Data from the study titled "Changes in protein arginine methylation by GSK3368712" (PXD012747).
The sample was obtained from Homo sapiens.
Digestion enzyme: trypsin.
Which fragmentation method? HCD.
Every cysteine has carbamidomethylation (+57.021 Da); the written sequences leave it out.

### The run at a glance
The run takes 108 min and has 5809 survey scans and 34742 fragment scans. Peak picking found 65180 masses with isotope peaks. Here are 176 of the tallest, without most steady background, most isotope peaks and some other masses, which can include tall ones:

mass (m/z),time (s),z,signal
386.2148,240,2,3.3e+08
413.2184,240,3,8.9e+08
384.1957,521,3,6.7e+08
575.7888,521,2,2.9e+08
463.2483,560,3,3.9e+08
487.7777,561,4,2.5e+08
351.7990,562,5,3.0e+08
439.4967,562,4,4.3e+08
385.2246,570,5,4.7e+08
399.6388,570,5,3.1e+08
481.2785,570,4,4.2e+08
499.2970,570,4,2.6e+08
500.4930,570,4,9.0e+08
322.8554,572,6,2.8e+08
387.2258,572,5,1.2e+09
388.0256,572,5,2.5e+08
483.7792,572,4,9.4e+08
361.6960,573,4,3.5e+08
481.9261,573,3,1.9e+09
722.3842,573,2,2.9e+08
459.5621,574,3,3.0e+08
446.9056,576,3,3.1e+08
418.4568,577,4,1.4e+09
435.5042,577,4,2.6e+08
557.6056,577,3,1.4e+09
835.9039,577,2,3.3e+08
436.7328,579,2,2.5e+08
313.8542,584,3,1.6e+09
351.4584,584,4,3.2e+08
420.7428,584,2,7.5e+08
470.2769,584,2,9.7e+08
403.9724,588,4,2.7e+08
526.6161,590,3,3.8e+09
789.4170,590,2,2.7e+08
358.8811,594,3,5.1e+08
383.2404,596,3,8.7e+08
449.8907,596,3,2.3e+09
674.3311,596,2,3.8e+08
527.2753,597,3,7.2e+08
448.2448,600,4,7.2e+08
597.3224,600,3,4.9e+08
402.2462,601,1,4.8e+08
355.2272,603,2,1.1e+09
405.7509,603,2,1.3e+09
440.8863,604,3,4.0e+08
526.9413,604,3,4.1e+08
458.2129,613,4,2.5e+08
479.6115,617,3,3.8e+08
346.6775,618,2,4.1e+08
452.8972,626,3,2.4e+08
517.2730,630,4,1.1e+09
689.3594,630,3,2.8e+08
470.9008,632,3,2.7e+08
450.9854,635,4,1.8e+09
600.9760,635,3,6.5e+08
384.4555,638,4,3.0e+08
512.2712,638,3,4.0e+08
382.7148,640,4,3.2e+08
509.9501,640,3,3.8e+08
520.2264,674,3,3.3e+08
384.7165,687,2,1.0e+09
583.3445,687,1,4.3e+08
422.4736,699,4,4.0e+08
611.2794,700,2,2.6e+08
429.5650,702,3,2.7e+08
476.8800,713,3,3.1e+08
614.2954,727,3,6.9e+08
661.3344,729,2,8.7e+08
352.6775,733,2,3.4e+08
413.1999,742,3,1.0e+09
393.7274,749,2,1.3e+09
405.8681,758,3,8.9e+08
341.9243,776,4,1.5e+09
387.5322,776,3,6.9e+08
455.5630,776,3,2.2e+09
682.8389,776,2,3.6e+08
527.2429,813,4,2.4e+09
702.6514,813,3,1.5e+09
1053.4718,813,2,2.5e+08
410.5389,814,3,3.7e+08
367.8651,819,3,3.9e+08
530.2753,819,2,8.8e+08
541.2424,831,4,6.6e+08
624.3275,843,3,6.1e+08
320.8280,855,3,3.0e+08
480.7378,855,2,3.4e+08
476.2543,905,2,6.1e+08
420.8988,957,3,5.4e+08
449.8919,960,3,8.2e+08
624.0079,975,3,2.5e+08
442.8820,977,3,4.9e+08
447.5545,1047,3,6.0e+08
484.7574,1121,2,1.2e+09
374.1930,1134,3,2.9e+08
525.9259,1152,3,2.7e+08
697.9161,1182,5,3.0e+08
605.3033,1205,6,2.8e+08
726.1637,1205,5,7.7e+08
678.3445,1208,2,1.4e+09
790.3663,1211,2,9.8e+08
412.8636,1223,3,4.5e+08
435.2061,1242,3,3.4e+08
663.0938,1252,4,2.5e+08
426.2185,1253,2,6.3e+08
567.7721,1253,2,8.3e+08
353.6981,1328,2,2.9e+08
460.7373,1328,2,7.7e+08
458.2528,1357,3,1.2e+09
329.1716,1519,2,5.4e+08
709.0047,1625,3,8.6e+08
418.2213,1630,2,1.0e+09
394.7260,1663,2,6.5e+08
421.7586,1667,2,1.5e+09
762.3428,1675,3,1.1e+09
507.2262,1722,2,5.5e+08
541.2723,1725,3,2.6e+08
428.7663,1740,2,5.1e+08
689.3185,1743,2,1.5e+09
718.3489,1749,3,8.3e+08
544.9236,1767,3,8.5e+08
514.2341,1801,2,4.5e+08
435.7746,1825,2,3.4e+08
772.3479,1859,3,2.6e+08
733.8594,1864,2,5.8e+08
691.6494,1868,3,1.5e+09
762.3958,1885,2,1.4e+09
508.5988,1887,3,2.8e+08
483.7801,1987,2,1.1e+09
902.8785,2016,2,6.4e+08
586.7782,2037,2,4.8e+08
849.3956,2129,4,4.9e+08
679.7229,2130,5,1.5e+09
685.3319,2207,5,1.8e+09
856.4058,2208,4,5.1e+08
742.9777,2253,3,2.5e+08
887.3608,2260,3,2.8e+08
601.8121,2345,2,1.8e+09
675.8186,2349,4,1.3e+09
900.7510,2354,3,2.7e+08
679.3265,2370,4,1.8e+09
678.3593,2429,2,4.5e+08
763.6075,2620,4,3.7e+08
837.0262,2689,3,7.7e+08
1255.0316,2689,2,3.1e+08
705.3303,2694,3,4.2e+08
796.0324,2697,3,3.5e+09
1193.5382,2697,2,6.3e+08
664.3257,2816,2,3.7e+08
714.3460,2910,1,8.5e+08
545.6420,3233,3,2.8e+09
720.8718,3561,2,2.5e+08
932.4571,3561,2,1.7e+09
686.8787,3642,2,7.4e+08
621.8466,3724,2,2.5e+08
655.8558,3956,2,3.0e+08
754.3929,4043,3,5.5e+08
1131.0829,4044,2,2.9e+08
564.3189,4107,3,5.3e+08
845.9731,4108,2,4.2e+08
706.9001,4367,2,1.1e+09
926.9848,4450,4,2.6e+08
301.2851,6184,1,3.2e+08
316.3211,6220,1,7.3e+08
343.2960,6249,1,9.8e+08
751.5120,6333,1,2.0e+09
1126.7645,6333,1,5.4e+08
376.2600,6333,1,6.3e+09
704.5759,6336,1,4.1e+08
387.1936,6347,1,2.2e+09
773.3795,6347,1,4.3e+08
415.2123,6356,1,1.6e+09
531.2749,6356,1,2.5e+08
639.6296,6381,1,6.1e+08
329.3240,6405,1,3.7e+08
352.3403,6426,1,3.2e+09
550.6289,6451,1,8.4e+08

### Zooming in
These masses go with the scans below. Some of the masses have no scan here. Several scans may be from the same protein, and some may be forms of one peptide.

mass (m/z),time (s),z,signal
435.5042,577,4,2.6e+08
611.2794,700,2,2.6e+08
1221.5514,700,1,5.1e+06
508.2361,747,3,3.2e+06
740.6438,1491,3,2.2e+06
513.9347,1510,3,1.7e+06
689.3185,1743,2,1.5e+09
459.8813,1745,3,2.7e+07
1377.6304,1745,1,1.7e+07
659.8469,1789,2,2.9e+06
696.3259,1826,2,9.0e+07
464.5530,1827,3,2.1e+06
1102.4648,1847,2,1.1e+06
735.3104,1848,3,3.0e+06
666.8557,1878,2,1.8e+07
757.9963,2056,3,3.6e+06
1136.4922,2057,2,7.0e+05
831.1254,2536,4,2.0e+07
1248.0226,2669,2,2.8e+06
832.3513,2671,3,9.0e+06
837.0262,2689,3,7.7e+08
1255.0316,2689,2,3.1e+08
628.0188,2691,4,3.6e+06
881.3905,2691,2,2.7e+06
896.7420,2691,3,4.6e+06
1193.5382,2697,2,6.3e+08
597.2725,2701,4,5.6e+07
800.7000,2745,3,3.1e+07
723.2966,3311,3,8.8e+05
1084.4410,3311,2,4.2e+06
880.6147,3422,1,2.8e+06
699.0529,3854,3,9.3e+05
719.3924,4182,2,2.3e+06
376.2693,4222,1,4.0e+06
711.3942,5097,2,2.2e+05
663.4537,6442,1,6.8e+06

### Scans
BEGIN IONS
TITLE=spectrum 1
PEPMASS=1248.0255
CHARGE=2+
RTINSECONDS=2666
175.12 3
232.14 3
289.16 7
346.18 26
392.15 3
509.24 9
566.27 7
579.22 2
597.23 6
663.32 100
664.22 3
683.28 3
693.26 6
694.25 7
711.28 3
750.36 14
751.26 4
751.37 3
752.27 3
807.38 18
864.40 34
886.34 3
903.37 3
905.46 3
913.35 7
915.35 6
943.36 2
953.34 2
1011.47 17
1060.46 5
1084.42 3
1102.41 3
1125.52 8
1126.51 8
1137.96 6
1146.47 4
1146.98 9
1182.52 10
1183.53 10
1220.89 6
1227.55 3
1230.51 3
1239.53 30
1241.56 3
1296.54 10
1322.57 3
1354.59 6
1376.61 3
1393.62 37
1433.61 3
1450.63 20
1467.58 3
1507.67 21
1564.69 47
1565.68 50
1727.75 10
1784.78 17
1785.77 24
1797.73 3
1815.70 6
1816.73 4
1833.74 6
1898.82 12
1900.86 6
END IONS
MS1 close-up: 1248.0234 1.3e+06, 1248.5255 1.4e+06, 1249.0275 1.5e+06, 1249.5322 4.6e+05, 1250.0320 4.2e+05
Peptide call: GFGDGYNGYGGGPGGGNFGGSPGYGGGR (firm)
Interpreted peaks:
175.12 y1
232.14 y2
289.16 y3
346.18 y4
392.15 int(GYNG)
509.24 y5
566.27 y6
579.22 b6-18
597.23 b6
663.32 y7
683.28 a7
693.26 b7-18
694.25 b7-17
711.28 b7
750.36 y8
751.26 b8-17
807.38 y9
864.40 y10
913.35 b9-18
1011.47 y11
1084.42 b12-18
1102.41 b12
1125.52 y12
1182.52 y13
1183.53 y13 isotope
1239.53 y14
1376.61 y16-17
1393.62 y16
1433.61 y17-17
1450.63 y17
1467.58 b17-17
1507.67 y18
1564.69 y19
1565.68 y19 isotope
1727.75 y20
1784.78 y21
1785.77 y21 isotope
1815.70 b21-17
1898.82 y22

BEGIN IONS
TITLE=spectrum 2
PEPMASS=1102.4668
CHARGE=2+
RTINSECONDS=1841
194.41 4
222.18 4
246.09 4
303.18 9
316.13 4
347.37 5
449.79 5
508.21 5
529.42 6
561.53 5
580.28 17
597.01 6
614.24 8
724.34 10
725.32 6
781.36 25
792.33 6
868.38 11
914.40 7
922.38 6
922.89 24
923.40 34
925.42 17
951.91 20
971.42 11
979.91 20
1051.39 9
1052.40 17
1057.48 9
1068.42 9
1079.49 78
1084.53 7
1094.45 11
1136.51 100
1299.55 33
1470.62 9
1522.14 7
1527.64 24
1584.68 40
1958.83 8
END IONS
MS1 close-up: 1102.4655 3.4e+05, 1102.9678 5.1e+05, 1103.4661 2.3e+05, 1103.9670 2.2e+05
Peptide call: NMGGPYGGGNYGPGGSGGSGGYGGR(+14.02) (firm)
Interpreted peaks:
246.09 b2
303.18 y3
580.28 y6
724.34 y8
781.36 y9
868.38 y10
914.40 y21-17^2
922.89 y21^2
923.40 y21^2 isotope
925.42 y11
971.42 y23-17^2
979.91 y23^2
1051.39 b11-17
1068.42 b11
1079.49 y13
1136.51 y14
1299.55 y15
1470.62 y17
1527.64 y18
1584.68 y19
1958.83 y23

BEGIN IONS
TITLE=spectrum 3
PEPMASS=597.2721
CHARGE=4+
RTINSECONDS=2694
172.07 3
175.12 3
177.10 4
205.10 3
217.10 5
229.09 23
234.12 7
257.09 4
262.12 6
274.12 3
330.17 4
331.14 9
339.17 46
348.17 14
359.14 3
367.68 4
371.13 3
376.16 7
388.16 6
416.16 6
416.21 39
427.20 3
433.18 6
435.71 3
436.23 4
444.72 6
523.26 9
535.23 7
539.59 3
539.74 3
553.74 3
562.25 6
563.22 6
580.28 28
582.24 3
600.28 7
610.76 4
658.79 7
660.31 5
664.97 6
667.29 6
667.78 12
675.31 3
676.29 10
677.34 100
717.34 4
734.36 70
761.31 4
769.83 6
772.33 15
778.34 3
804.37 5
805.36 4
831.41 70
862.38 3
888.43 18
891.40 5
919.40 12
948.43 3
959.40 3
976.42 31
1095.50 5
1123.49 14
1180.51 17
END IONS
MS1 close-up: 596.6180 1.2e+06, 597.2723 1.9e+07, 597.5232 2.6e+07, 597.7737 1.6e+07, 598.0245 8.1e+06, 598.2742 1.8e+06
Peptide call: GGNFGFGDSR(+14.02)GGGGNFGPGPGSNFR (firm)
Interpreted peaks:
172.07 int(GN)
175.12 y1
177.10 int(FG-28)
205.10 int(FG)
229.09 b3
234.12 int(NF-28)
262.12 int(NF)
330.17 y6-18^2
339.17 y6^2
348.17 a4
359.14 b4-17
367.68 y7^2
376.16 b4
416.16 b5-17
416.21 y8^2
433.18 b5
435.71 y9-18^2
436.23 y3
444.72 y9^2
523.26 y4
553.74 b12-17^2
562.25 b12^2
563.22 b6-17
580.28 y5
582.24 b13-17^2
610.76 b14-17^2
660.31 y6-17
667.29 b15-18^2
667.78 b15-17^2
676.29 b15^2
677.34 y6
717.34 y7-17
734.36 y7
769.83 b17-17^2
778.34 b17^2
831.41 y8
888.43 y9
1095.50 a12
1123.49 b12
1180.51 b13

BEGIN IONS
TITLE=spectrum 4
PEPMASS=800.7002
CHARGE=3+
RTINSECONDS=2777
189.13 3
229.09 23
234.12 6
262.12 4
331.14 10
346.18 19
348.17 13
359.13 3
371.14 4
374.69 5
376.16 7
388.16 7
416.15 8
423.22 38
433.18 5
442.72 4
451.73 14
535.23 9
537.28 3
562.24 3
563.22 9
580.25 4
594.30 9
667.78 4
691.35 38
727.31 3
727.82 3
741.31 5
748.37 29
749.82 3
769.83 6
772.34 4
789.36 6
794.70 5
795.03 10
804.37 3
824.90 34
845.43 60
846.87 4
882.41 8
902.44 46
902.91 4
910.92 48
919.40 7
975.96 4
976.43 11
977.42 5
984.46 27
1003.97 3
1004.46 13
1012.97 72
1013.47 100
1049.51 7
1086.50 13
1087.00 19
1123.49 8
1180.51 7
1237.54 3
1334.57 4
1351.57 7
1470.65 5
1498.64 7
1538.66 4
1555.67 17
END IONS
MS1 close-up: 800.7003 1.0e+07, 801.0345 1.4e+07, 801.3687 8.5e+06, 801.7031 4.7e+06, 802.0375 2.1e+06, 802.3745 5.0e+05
Relative to scan 3, this peptide measures about 14.02 Da heavier. The peaks in common include scan 3's b3, b4, b5, b12 and b13. Shifted by that mass, divided by the ion's charge: that scan's y1 to 189.13, y4 to 537.28, y5 to 594.30, y6 to 691.35, y6^2 to 346.18.
Peptide call: GGNFGFGDSR(+14.02)GGGGNFGPGPGSNFR(+14.02) (fair)
Interpreted peaks:
189.13 y1
229.09 b3
234.12 int(NF-28)
262.12 int(NF)
346.18 y6^2
348.17 a4
359.13 b4-17
374.69 y7^2
376.16 b4
416.15 b5-17
423.22 y8^2
433.18 b5
442.72 y9-18^2
451.73 y9^2
537.28 y4
563.22 b6-17
580.25 b6
594.30 y5
667.78 b15-17^2
691.35 y6
741.31 b16-17^2
748.37 y7
749.82 b16^2
769.83 b17-17^2
794.70 precursor-18^3
795.03 precursor-17^3
824.90 y17^2
845.43 y8
882.41 y18^2
902.44 y9
910.92 y19^2
984.46 y20^2
1003.97 y21-18^2
1004.46 y21-17^2
1012.97 y21^2
1013.47 y21^2 isotope
1049.51 y10
1086.50 y22^2
1087.00 y22^2 isotope
1123.49 b12
1180.51 b13
1237.54 b14
1351.57 b15
1470.65 a16
1498.64 b16
1555.67 b17

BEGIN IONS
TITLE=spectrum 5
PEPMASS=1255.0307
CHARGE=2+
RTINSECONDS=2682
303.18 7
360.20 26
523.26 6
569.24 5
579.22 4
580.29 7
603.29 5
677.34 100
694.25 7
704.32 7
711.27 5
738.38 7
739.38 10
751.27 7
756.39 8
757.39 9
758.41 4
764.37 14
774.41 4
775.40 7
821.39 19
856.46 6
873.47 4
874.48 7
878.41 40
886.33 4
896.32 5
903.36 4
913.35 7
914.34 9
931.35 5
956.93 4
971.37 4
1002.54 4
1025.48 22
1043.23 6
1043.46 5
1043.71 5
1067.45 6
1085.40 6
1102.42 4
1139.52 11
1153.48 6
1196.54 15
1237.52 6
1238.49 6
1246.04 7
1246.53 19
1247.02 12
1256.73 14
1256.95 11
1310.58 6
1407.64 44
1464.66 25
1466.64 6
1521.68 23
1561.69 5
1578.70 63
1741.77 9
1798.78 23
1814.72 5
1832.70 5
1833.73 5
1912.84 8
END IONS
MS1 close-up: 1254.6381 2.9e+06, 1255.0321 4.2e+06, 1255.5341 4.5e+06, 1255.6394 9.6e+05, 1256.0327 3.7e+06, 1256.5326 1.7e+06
Relative to scan 1, the neutral mass is about 14.01 Da heavier. The peaks in common include scan 1's b7 and b12. Shifted by that mass: scan 1's y3 to 303.18, y4 to 360.20, y5 to 523.26, y6 to 580.29, y7 to 677.34.
Peptide call: GFGDGYNGYGGGPGGGNFGGSPGYGGGR(+14.02) (firm)
Interpreted peaks:
303.18 y3
360.20 y4
523.26 y5
579.22 b6-18
580.29 y6
677.34 y7
694.25 b7-17
704.32 y16^2
711.27 b7
751.27 b8-17
764.37 y8
821.39 y9
878.41 y10
903.36 a9
913.35 b9-18
914.34 b9-17
931.35 b9
956.93 y22^2
1025.48 y11
1085.40 b12-17
1102.42 b12
1139.52 y12
1196.54 y13
1238.49 b14-18
1310.58 y15
1407.64 y16
1464.66 y17
1521.68 y18
1578.70 y19
1741.77 y20
1798.78 y21
1814.72 b21-18
1912.84 y22

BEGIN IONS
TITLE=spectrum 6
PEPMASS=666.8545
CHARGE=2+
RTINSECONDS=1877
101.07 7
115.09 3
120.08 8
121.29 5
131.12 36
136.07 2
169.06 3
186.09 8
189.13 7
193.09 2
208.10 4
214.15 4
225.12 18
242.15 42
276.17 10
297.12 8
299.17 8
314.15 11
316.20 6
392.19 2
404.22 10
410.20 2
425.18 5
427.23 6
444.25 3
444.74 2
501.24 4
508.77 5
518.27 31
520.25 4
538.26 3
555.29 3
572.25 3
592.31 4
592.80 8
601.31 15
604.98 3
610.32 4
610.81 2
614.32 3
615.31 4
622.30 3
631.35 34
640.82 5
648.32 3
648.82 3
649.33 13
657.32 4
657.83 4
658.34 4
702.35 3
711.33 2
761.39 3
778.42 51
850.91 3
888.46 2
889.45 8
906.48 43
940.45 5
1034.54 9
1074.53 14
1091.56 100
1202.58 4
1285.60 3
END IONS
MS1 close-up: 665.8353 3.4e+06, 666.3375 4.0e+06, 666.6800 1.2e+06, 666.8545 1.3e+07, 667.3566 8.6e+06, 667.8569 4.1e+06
Peptide call: LQGQQFLNQSR(+14.02) (firm)
Interpreted peaks:
101.07 Imm-Q
120.08 Imm-F
186.09 int(QG)
189.13 y1
214.15 a2
225.12 b2-17
242.15 b2
276.17 y2
299.17 b3
314.15 int(QGQ)
404.22 y3
410.20 b4-17
427.23 b4
444.74 y7-18^2
501.24 y4-17
508.77 y8-18^2
518.27 y4
538.26 b5-17
555.29 b5
601.31 y10-18^2
610.32 y10^2
614.32 y5-17
631.35 y5
658.34 precursor-17^2
761.39 y6-17
778.42 y6
888.46 y7-18
889.45 y7-17
906.48 y7
1034.54 y8
1074.53 y9-17
1091.56 y9

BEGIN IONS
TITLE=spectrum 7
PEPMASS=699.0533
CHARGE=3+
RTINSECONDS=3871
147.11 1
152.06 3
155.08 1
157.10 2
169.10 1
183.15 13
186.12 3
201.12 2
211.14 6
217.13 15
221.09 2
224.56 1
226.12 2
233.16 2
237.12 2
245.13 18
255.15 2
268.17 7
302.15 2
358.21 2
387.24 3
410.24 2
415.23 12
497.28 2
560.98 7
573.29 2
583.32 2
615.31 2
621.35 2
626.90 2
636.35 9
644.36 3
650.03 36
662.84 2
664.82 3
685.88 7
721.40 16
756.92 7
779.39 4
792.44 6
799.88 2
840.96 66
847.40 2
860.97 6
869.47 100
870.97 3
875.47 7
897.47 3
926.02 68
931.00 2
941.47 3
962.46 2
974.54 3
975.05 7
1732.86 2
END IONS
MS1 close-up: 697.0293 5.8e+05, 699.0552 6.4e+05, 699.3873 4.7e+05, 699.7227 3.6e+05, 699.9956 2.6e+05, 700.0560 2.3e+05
Peptide call: FPLGPAAAVFGR(+14.02)GETLGPAPR (firm)
Interpreted peaks:
155.08 int(GP)
169.10 int(PA)
183.15 int(PL-28)
211.14 int(PL)
217.13 a2
226.12 int(GPA)
245.13 b2
255.15 y2-17
268.17 int(PLG)
358.21 b3
387.24 a4
410.24 int(PAAAV)
415.23 b4
497.28 y5
583.32 b6
636.35 y12^2
650.03 y20^3
685.88 y13^2
721.40 y14^2
756.92 y15^2
792.44 y16^2
840.96 y17^2
869.47 y18^2
897.47 y9
926.02 y19^2
974.54 y20^2

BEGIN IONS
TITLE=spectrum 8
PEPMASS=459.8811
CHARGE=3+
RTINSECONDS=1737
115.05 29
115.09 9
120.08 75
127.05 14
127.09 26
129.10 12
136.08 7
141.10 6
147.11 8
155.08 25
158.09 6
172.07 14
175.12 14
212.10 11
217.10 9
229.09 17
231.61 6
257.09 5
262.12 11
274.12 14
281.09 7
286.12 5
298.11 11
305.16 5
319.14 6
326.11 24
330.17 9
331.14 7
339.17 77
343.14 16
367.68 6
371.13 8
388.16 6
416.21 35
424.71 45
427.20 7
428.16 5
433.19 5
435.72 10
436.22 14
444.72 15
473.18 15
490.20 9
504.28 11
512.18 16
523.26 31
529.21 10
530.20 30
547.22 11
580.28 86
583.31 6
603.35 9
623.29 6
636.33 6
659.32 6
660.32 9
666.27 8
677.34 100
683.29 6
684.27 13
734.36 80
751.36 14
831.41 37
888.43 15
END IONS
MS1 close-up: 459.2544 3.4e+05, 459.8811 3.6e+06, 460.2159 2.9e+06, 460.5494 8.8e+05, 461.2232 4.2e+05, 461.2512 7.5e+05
Against scan 3, the neutral mass is about 1008.44 Da lighter. Shared peaks include that scan's y6, y6^2, y7, y7^2, y8, y8^2, y9 and y9^2. Moved by the same mass: scan 3's b12 to 115.05 (b2 here), b13 to 172.07 (b3 here).
Peptide call: GGGGNFGPGPGSNFR (firm)
Interpreted peaks:
115.05 b2
120.08 Imm-F
127.09 int(GP-28)
155.08 int(GP)
158.09 y1-17
172.07 b3
175.12 y1
212.10 int(GPG)
229.09 b4
262.12 int(NF)
286.12 int(GGGN)
305.16 y2-17
319.14 int(GNF)
326.11 b5-17
330.17 y6-18^2
339.17 y6^2
343.14 b5
367.68 y7^2
416.21 y8^2
435.72 y9-18^2
444.72 y9^2
473.18 b6-17
490.20 b6
523.26 y4
529.21 b7-18
530.20 b7-17
547.22 b7
580.28 y5
623.29 y13-18^2
659.32 y6-18
677.34 y6
683.29 b9-18
684.27 b9-17
734.36 y7
831.41 y8
888.43 y9

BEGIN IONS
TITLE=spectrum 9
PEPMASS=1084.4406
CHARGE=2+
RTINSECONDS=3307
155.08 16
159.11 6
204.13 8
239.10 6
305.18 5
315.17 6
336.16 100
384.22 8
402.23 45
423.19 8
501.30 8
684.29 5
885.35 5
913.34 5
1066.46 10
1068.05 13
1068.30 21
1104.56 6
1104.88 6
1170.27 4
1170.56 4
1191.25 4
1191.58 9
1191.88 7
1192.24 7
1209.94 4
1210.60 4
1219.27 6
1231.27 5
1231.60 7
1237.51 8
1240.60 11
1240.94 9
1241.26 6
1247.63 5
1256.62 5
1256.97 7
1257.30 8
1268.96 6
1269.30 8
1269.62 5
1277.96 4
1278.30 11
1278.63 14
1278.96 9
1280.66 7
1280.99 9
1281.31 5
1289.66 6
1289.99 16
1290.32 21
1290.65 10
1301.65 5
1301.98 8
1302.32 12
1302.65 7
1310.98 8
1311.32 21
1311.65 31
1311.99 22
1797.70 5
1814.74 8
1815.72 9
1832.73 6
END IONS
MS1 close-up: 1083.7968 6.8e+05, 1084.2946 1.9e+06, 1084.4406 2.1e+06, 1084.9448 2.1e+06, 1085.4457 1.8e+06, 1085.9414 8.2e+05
Compared with scan 1, the neutral mass is about 327.17 Da lighter. Shifted by that mass: that scan's y6 to 239.10 (y2 here), y7 to 336.16 (y3 here), y8 to 423.19 (y4 here), y16 to 1066.46 (y12 here).
Peptide call: GFGDGYNGYGGGPGGGNFGGSPGY (good)
Interpreted peaks:
239.10 y2
336.16 y3
423.19 y4
913.34 b9-18
1066.46 y12
1832.73 b21

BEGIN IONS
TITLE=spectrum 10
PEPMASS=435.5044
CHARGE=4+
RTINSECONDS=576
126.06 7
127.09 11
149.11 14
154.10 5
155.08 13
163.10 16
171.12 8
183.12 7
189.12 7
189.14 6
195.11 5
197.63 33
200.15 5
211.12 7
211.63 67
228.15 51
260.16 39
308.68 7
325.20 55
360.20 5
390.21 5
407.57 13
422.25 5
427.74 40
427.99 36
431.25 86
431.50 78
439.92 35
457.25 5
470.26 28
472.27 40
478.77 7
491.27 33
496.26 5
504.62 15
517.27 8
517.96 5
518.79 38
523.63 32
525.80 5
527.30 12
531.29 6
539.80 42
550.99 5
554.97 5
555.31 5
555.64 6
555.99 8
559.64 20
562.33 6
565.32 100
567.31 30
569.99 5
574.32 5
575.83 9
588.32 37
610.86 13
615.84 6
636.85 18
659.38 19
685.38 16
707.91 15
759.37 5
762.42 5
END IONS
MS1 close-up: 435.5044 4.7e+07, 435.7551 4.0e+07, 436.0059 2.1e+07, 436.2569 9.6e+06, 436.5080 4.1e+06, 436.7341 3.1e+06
Peptide call: none found

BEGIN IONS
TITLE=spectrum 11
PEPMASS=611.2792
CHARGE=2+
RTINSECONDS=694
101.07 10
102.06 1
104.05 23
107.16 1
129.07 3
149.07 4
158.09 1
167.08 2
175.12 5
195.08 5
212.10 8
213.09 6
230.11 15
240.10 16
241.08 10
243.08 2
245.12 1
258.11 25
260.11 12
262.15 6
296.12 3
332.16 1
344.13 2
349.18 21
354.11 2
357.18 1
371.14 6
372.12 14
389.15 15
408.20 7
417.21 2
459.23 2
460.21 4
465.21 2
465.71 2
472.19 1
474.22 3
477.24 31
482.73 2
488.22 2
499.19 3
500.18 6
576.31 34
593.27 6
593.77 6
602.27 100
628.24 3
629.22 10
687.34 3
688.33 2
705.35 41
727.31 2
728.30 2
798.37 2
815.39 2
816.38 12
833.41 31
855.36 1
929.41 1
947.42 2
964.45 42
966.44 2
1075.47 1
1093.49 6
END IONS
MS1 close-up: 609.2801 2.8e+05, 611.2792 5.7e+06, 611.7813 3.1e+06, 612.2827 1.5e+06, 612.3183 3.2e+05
Peptide call: QEMQEVQSSR (firm)
Interpreted peaks:
101.07 a1
102.06 Imm-E
104.05 Imm-M
158.09 y1-17
175.12 y1
230.11 a2
240.10 b2-18
241.08 b2-17
245.12 y2-17
258.11 b2
260.11 int(MQ)
262.15 y2
332.16 y3-17
349.18 y3
357.18 int(QEV)
371.14 b3-18
372.12 b3-17
389.15 b3
408.20 y7-18^2
417.21 y7^2
459.23 y4-18
460.21 y4-17
474.22 y8-17^2
477.24 y4
482.73 y8^2
488.22 int(MQEV)
499.19 b4-18
500.18 b4-17
576.31 y5
602.27 precursor-18^2
628.24 b5-18
629.22 b5-17
687.34 y6-18
688.33 y6-17
705.35 y6
727.31 b6-18
728.30 b6-17
815.39 y7-18
816.38 y7-17
833.41 y7
855.36 b7-18
947.42 y8-17
964.45 y8
1075.47 y9-18
1093.49 y9

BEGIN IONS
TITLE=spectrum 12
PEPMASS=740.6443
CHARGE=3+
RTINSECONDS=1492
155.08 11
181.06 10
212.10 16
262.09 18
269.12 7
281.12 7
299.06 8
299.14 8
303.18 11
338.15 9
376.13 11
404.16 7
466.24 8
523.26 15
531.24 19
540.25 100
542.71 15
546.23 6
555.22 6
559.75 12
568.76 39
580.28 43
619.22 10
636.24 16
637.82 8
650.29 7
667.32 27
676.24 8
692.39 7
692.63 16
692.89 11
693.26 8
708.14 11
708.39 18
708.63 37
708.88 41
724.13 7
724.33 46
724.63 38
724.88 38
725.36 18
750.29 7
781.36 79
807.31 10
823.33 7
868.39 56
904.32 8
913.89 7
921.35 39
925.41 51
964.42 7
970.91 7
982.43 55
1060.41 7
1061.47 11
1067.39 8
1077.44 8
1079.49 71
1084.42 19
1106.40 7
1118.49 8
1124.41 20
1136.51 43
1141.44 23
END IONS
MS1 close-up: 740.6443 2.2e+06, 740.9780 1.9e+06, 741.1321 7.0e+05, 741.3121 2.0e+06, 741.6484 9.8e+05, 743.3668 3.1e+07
Relative to scan 2, this peptide measures about 15.99 Da heavier. Shared peaks include scan 2's y3, y6, y8, y9, y10, y11, y13 and y14. Shifted by that mass: scan 2's b2 to 262.09, b11 to 1084.42.
Peptide call: NM(+15.99)GGPYGGGNYGPGGSGGSGGYGGR(+14.02) (firm)
Interpreted peaks:
155.08 int(GP)
212.10 int(GGP)
262.09 b2
269.12 int(GPGG)
299.14 int(PGGS)
303.18 y3
376.13 b4
466.24 y4
523.26 y5
531.24 y13-18^2
540.25 y13^2
546.23 int(PYGGGN)
559.75 y14-18^2
568.76 y14^2
580.28 y6
619.22 b6-17
636.24 b6
650.29 y15^2
667.32 y7
676.24 b7-17
693.26 b7
724.33 y8
750.29 b8
781.36 y9
807.31 b9
868.39 y10
904.32 b10-17
913.89 y21-18^2
921.35 b10
925.41 y11
964.42 y12-18
970.91 y23-18^2
982.43 y12
1061.47 y13-18
1067.39 b11-17
1077.44 b12-64
1079.49 y13
1084.42 b11
1118.49 y14-18
1124.41 b12-17
1136.51 y14
1141.44 b12

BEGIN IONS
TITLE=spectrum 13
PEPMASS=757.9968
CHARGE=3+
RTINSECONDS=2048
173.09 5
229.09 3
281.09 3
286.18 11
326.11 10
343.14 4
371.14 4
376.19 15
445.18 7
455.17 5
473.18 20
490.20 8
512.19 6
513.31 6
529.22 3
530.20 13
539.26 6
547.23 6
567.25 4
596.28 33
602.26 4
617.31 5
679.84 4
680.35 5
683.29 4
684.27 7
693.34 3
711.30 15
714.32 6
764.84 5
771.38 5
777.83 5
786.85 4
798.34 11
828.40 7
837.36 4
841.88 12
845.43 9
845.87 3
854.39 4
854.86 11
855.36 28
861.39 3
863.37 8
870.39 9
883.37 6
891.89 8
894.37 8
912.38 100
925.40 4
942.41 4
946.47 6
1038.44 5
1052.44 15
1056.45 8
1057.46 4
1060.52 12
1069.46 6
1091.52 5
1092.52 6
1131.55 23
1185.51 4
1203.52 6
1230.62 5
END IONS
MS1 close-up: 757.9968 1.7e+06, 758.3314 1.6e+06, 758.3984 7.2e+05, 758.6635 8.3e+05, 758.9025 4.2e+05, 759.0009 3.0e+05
Relative to scan 8, this peptide measures about 894.35 Da heavier. Shared peaks include scan 8's b4, b5, b6 and b7. Moved by the same mass, divided by the ion's charge: scan 8's y1 to 1069.46 (y11 here), y8^2 to 863.37 (y18^2 here), y9^2 to 891.89 (y19^2 here).
Peptide call: GGGGNFGPGPGSNFR(+0.98)GGSDGYGSGR (good)
Interpreted peaks:
229.09 b4
326.11 b5-17
343.14 b5
376.19 y4
473.18 b6-17
490.20 b6
529.22 b7-18
530.20 b7-17
539.26 y5
547.23 b7
596.28 y6
683.29 b9-18
684.27 b9-17
711.30 y7
777.83 y16-17^2
837.36 b11-18
854.86 y18-17^2
863.37 y18^2
883.37 y19-17^2
891.89 y19^2
894.37 y10-18
912.38 y10
942.41 b12
1038.44 b13-18
1052.44 y11-17
1056.45 b13
1069.46 y11
1185.51 b14-18
1203.52 b14

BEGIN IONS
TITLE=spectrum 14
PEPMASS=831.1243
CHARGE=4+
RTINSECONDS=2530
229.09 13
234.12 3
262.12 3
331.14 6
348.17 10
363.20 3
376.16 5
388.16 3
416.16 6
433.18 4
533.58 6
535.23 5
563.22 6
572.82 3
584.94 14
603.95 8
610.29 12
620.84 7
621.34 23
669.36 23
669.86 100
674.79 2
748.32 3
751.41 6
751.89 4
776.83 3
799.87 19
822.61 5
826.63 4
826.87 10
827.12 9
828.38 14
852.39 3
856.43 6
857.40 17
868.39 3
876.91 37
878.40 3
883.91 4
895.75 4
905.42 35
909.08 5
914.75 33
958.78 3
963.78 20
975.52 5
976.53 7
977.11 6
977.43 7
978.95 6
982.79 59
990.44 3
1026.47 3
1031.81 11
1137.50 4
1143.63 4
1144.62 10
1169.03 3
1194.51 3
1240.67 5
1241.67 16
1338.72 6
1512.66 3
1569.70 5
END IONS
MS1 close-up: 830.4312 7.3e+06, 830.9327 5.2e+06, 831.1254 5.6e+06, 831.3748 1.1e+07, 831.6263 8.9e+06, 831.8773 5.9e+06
Peptide call: GGNFGFGDSR(+28.03)GGGGNFGPGPGSNFR(+28.03)GGSDGYGSGR (speculative)
Interpreted peaks:
229.09 b3
234.12 int(NF-28)
262.12 int(NF)
348.17 a4
376.16 b4
416.16 b5-17
433.18 b5
533.58 y16^3
563.22 b6-17
584.94 y18^3
603.95 y19^3
674.79 b15-17^2
748.32 b16-17^2
776.83 b17-17^2
799.87 y16^2
826.63 precursor-18^4
826.87 precursor-17^4
827.12 precursor-17^4 isotope
828.38 y17^2
857.40 y27^3
868.39 y18-17^2
876.91 y18^2
895.75 y28^3
905.42 y19^2
914.75 y29^3
963.78 y30^3
978.95 y20^2
1031.81 y32^3
1137.50 b12
1512.66 b16
1569.70 b17

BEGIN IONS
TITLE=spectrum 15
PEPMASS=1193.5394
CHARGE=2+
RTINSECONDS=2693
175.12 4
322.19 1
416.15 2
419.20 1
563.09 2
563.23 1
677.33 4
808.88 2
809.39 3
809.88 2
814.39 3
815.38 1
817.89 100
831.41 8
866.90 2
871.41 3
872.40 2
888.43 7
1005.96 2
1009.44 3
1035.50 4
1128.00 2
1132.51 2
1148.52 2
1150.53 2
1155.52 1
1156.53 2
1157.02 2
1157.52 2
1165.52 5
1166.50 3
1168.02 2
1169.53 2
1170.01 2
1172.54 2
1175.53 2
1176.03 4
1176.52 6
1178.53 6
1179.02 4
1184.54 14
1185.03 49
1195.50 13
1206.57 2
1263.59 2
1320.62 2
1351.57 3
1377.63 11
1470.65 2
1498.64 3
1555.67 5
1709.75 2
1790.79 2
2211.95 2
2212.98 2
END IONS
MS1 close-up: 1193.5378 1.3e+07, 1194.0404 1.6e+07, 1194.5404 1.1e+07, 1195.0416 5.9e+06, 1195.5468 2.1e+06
The same neutral mass as scan 3, at another charge and at about the same time. The peaks in common include that scan's y1, y6, y8 and y9.
Peptide call: GGNFGFGDSR(+14.02)GGGGNFGPGPGSNFR (firm)
Interpreted peaks:
175.12 y1
322.19 y2
416.15 b5-17
419.20 y3-17
563.23 b6-17
677.33 y6
808.88 y17-18^2
809.39 y17-17^2
814.39 y8-17
817.89 y17^2
831.41 y8
866.90 y18-17^2
871.41 y9-17
888.43 y9
1005.96 y21^2
1009.44 b10
1035.50 y10
1128.00 y23-17^2
1132.51 y11-17
1184.54 precursor-18^2
1185.03 precursor-17^2
1206.57 y12
1263.59 y13
1320.62 y14
1351.57 b15
1377.63 y15
1470.65 a16
1498.64 b16
1555.67 b17
1709.75 b19
2211.95 b24

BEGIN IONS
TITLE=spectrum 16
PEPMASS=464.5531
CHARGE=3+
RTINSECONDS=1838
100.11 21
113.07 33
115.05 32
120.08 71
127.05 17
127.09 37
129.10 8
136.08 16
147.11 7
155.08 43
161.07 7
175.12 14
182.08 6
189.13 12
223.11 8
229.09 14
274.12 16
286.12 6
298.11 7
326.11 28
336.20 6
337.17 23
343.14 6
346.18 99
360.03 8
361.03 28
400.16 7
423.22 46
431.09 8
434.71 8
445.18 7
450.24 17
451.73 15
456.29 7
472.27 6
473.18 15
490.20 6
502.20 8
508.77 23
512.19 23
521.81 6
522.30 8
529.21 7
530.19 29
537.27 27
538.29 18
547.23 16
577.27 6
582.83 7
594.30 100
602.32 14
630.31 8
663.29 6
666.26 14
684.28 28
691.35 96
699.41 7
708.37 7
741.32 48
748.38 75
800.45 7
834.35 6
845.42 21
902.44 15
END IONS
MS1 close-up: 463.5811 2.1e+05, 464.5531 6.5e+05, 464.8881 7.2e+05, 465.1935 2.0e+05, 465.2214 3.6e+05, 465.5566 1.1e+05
Against scan 8, this peptide measures about 14.02 Da heavier. Recurring here: that scan's b2, b4, b5, b6 and b7. Moved by the same mass, divided by the ion's charge: that scan's y1 to 189.13, y4 to 537.27, y5 to 594.30, y6 to 691.35, y6^2 to 346.18.
Peptide call: GGGGNFGPGPGSNFR(+14.02) (firm)
Interpreted peaks:
115.05 b2
120.08 Imm-F
127.09 int(GP-28)
155.08 int(GP)
189.13 y1
229.09 b4
286.12 int(GGGN)
326.11 b5-17
336.20 y2
337.17 y6-18^2
343.14 b5
346.18 y6^2
423.22 y8^2
450.24 y3
451.73 y9^2
473.18 b6-17
490.20 b6
529.21 b7-18
530.19 b7-17
537.27 y4
547.23 b7
577.27 y5-17
594.30 y5
630.31 y13-18^2
684.28 b9-17
691.35 y6
748.38 y7
845.42 y8
902.44 y9

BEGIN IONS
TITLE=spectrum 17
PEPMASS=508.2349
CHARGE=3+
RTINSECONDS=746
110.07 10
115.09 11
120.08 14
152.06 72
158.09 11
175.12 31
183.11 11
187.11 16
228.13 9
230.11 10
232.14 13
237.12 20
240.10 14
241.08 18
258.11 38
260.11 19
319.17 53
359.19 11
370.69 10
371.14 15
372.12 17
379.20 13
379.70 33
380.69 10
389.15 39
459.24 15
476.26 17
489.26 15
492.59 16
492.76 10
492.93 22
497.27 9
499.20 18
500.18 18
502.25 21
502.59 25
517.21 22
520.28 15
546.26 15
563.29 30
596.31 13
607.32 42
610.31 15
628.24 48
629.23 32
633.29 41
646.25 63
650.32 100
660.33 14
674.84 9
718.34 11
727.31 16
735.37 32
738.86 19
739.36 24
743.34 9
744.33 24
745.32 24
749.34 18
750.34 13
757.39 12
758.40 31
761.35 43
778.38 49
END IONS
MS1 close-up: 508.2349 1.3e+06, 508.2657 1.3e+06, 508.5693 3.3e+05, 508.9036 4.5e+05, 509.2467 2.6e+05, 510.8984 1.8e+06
Relative to scan 11, this peptide measures about 301.14 Da heavier. Shared peaks include scan 11's b2, b3 and y1. Moved by the same mass, divided by the ion's charge: scan 11's y2 to 563.29 (y5 here), y3 to 650.32 (y6 here), y4 to 778.38 (y7 here), y8^2 to 633.29 (y11^2 here).
Peptide call: QEMQEVQSSR(+0.98)SGR (good)
Interpreted peaks:
158.09 y1-17
175.12 y1
228.13 int(VQ)
230.11 a2
232.14 y2
240.10 b2-18
241.08 b2-17
258.11 b2
260.11 int(MQ)
319.17 y3
371.14 b3-18
372.12 b3-17
380.69 y7-18^2
389.15 b3
459.24 y4-17
476.26 y4
499.20 b4-18
500.18 b4-17
517.21 b4
546.26 y5-17
563.29 y5
628.24 b5-18
629.23 b5-17
633.29 y11^2
646.25 b5
650.32 y6
727.31 b6-18
745.32 b6
761.35 y7-17
778.38 y7

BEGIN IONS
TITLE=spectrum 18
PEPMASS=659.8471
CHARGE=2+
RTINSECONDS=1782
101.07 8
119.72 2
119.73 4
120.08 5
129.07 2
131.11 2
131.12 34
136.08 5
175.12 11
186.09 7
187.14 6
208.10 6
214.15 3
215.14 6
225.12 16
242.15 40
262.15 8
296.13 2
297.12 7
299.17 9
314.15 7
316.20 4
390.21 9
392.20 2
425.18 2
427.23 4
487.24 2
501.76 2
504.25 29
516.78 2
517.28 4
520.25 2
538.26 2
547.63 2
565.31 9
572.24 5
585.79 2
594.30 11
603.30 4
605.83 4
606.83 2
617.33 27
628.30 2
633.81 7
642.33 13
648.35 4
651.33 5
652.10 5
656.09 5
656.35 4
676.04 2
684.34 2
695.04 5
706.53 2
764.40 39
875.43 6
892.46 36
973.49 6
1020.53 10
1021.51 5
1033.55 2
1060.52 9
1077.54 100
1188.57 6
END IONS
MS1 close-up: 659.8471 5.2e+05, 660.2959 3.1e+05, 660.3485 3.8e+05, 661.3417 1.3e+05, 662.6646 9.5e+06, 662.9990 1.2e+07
Compared with scan 6, the neutral mass is about 14.01 Da lighter. Recurring here: that scan's b2, b3 and b4. Shifted by that mass: that scan's y1 to 175.12, y2 to 262.15, y3 to 390.21, y4 to 504.25, y5 to 617.33.
Peptide call: LQGQQFLNQSR (firm)
Interpreted peaks:
101.07 Imm-Q
120.08 Imm-F
175.12 y1
186.09 int(QG)
214.15 a2
225.12 b2-17
242.15 b2
262.15 y2
299.17 b3
314.15 int(QGQ)
390.21 y3
427.23 b4
501.76 y8-18^2
504.25 y4
538.26 b5-17
594.30 y10-18^2
603.30 y10^2
617.33 y5
651.33 precursor-17^2
764.40 y6
875.43 y7-17
892.46 y7
1020.53 y8
1060.52 y9-17
1077.54 y9
1188.57 y10-17

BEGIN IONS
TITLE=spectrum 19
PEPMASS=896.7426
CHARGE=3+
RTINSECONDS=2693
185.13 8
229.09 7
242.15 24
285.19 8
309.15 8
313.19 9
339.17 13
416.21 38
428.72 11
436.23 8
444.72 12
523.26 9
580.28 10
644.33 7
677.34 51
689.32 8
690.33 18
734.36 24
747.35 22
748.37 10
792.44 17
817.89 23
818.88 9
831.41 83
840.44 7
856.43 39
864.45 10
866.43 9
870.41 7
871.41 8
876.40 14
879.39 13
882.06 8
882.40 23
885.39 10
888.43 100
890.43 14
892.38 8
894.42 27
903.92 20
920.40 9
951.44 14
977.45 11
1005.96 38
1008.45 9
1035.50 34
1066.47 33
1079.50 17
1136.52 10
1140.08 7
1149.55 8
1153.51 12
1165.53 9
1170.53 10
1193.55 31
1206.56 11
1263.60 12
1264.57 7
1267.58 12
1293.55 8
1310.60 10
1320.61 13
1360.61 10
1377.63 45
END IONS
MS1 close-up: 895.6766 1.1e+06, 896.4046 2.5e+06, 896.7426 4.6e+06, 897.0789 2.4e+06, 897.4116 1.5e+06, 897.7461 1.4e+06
Peptide call: unassigned

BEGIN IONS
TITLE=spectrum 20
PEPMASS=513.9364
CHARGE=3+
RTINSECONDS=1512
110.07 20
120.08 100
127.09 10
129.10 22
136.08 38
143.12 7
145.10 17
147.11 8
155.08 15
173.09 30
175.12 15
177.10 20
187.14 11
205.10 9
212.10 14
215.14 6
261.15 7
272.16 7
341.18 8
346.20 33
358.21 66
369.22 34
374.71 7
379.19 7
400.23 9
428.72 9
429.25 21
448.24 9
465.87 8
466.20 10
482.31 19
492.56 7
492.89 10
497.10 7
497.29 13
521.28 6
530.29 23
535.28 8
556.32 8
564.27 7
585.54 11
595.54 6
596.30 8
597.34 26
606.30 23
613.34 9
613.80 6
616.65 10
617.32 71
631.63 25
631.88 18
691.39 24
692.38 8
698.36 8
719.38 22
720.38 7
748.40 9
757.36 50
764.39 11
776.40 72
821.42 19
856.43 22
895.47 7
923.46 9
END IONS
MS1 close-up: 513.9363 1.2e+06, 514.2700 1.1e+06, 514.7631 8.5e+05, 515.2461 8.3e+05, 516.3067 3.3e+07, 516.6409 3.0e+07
Peptide call: YSR(+14.02)GAGLGFSTAPNK (firm)
Interpreted peaks:
120.08 Imm-F
129.10 y1-18
136.08 Imm-Y
147.11 y1
177.10 int(GF-28)
205.10 int(GF)
212.10 int(PN)
261.15 y2
341.18 y3-17
358.21 y3
429.25 y4
530.29 y5
606.30 b6
617.32 y6
691.39 a7
719.38 b7
764.39 y7
776.40 b8
821.42 y8
923.46 b9
Probable second peptide in the scan: TAVCDIPPR, charge 2, m/z 514.76; its peaks: b2 173.09, y1 175.12, y3 369.22, y4 482.31, y5 597.34, y6 757.36, y7 856.43

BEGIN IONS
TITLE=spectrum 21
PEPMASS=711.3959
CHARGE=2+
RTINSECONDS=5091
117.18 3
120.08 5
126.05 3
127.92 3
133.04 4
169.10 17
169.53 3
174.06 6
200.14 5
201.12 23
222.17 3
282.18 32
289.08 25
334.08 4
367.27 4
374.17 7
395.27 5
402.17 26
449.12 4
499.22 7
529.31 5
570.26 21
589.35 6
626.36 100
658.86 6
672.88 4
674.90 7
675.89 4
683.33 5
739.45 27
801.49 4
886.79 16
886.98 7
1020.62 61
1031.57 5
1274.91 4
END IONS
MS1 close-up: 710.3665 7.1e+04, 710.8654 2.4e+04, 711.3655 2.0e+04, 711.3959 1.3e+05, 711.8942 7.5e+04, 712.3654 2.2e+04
Peptide call: (+42.01)-MDLPALLPAPTAR(+14.02) (firm)
Interpreted peaks:
169.10 int(PA)
174.06 b1
282.18 int(LPA)
289.08 b2
374.17 a3
395.27 int(LPAL)
402.17 b3
499.22 b4
529.31 y5
570.26 b5
626.36 y6
739.45 y7
1020.62 y10

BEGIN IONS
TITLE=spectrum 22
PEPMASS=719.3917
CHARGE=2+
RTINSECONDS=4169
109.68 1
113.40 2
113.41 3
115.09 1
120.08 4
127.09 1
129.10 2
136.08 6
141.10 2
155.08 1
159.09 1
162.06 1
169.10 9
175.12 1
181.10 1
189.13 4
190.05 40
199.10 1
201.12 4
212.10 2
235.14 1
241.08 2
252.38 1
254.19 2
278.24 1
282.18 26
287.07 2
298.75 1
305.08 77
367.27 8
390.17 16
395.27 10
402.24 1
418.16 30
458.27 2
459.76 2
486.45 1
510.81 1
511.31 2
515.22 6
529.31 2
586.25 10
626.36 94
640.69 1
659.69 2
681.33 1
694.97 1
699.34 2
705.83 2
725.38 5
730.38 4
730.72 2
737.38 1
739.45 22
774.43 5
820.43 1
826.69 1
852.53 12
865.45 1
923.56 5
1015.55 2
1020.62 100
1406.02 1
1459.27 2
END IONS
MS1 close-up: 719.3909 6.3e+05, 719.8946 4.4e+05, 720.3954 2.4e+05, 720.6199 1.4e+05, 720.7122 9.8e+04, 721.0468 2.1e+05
Compared with scan 21, the neutral mass is about 15.99 Da heavier. Shared peaks include scan 21's y5, y6, y7 and y10. Shifted by that mass: scan 21's b1 to 190.05, b2 to 305.08, b3 to 418.16, b4 to 515.22, b5 to 586.25.
Peptide call: (+42.01)-M(+15.99)DLPALLPAPTAR(+14.02) (firm)
Interpreted peaks:
141.10 int(PA-28)
162.06 a1
169.10 int(PA)
189.13 y1
190.05 b1
241.08 b2-64
282.18 int(LPA)
287.07 b2-18
305.08 b2
390.17 a3
395.27 int(LPAL)
418.16 b3
458.27 y4
510.81 y10^2
515.22 b4
529.31 y5
586.25 b5
626.36 y6
681.33 b6-18
699.34 b6
739.45 y7
852.53 y8
923.56 y9
1020.62 y10

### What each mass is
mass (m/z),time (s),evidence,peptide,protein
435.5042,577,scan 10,unassigned,-
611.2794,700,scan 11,QEMQEVQSSR,HNRNPA2B1
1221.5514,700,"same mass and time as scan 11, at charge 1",QEMQEVQSSR,HNRNPA2B1
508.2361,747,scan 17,QEMQEVQSSR(+0.98)SGR,HNRNPA2B1
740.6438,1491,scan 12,NM(+15.99)GGPYGGGNYGPGGSGGSGGYGGR(+14.02),HNRNPA2B1
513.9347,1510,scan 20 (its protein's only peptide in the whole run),YSR(+14.02)GAGLGFSTAPNK,KNOP1 (rests on one peptide)
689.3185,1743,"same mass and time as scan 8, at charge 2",GGGGNFGPGPGSNFR,HNRNPA2B1
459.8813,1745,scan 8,GGGGNFGPGPGSNFR,HNRNPA2B1
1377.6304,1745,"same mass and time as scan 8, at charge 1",GGGGNFGPGPGSNFR,HNRNPA2B1
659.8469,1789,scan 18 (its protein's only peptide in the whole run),LQGQQFLNQSR,NCOA3 (rests on one peptide)
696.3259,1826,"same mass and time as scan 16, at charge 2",GGGGNFGPGPGSNFR(+14.02),HNRNPA2B1
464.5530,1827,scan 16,GGGGNFGPGPGSNFR(+14.02),HNRNPA2B1
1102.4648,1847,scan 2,NMGGPYGGGNYGPGGSGGSGGYGGR(+14.02),HNRNPA2B1
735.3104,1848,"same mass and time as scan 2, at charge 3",NMGGPYGGGNYGPGGSGGSGGYGGR(+14.02),HNRNPA2B1
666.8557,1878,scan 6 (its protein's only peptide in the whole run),LQGQQFLNQSR(+14.02),NCOA3 (rests on one peptide)
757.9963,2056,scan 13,GGGGNFGPGPGSNFR(+0.98)GGSDGYGSGR,HNRNPA2B1
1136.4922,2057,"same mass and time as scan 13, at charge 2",GGGGNFGPGPGSNFR(+0.98)GGSDGYGSGR,HNRNPA2B1
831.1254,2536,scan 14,GGNFGFGDSR(+28.03)GGGGNFGPGPGSNFR(+28.03)GGSDGYGSGR (only a guess),"HNRNPA2B1, if the peptide is right"
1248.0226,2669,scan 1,GFGDGYNGYGGGPGGGNFGGSPGYGGGR,HNRNPA2B1
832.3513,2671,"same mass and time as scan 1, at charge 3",GFGDGYNGYGGGPGGGNFGGSPGYGGGR,HNRNPA2B1
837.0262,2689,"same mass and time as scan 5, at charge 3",GFGDGYNGYGGGPGGGNFGGSPGYGGGR(+14.02),HNRNPA2B1
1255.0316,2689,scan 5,GFGDGYNGYGGGPGGGNFGGSPGYGGGR(+14.02),HNRNPA2B1
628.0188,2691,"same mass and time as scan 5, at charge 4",GFGDGYNGYGGGPGGGNFGGSPGYGGGR(+14.02),HNRNPA2B1
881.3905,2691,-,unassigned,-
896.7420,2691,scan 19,unassigned,-
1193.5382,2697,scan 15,GGNFGFGDSR(+14.02)GGGGNFGPGPGSNFR,HNRNPA2B1
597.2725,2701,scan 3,GGNFGFGDSR(+14.02)GGGGNFGPGPGSNFR,HNRNPA2B1
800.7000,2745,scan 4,GGNFGFGDSR(+14.02)GGGGNFGPGPGSNFR(+14.02) (uncertain),"HNRNPA2B1, if the peptide is right"
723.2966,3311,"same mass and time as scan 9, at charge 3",GFGDGYNGYGGGPGGGNFGGSPGY,HNRNPA2B1
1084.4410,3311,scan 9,GFGDGYNGYGGGPGGGNFGGSPGY,HNRNPA2B1
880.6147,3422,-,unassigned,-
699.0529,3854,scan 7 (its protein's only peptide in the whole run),FPLGPAAAVFGR(+14.02)GETLGPAPR,NFATC1 (rests on one peptide)
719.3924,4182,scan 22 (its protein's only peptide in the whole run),(+42.01)-M(+15.99)DLPALLPAPTAR(+14.02),ZXDC (rests on one peptide)
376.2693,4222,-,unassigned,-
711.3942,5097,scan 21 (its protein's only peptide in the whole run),(+42.01)-MDLPALLPAPTAR(+14.02),ZXDC (rests on one peptide)
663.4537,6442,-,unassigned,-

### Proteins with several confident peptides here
- Scans 1, 2, 3, 5, 8, 9, 11, 12, 13, 15, 16 and 17: 8 peptides of Heterogeneous nuclear ribonucleoproteins A2/B1 (HNRNPA2B1, P22626). These scans cover residues 191-266 and 326-350 of its 353 residues. Scans 4 and 14 may belong here too.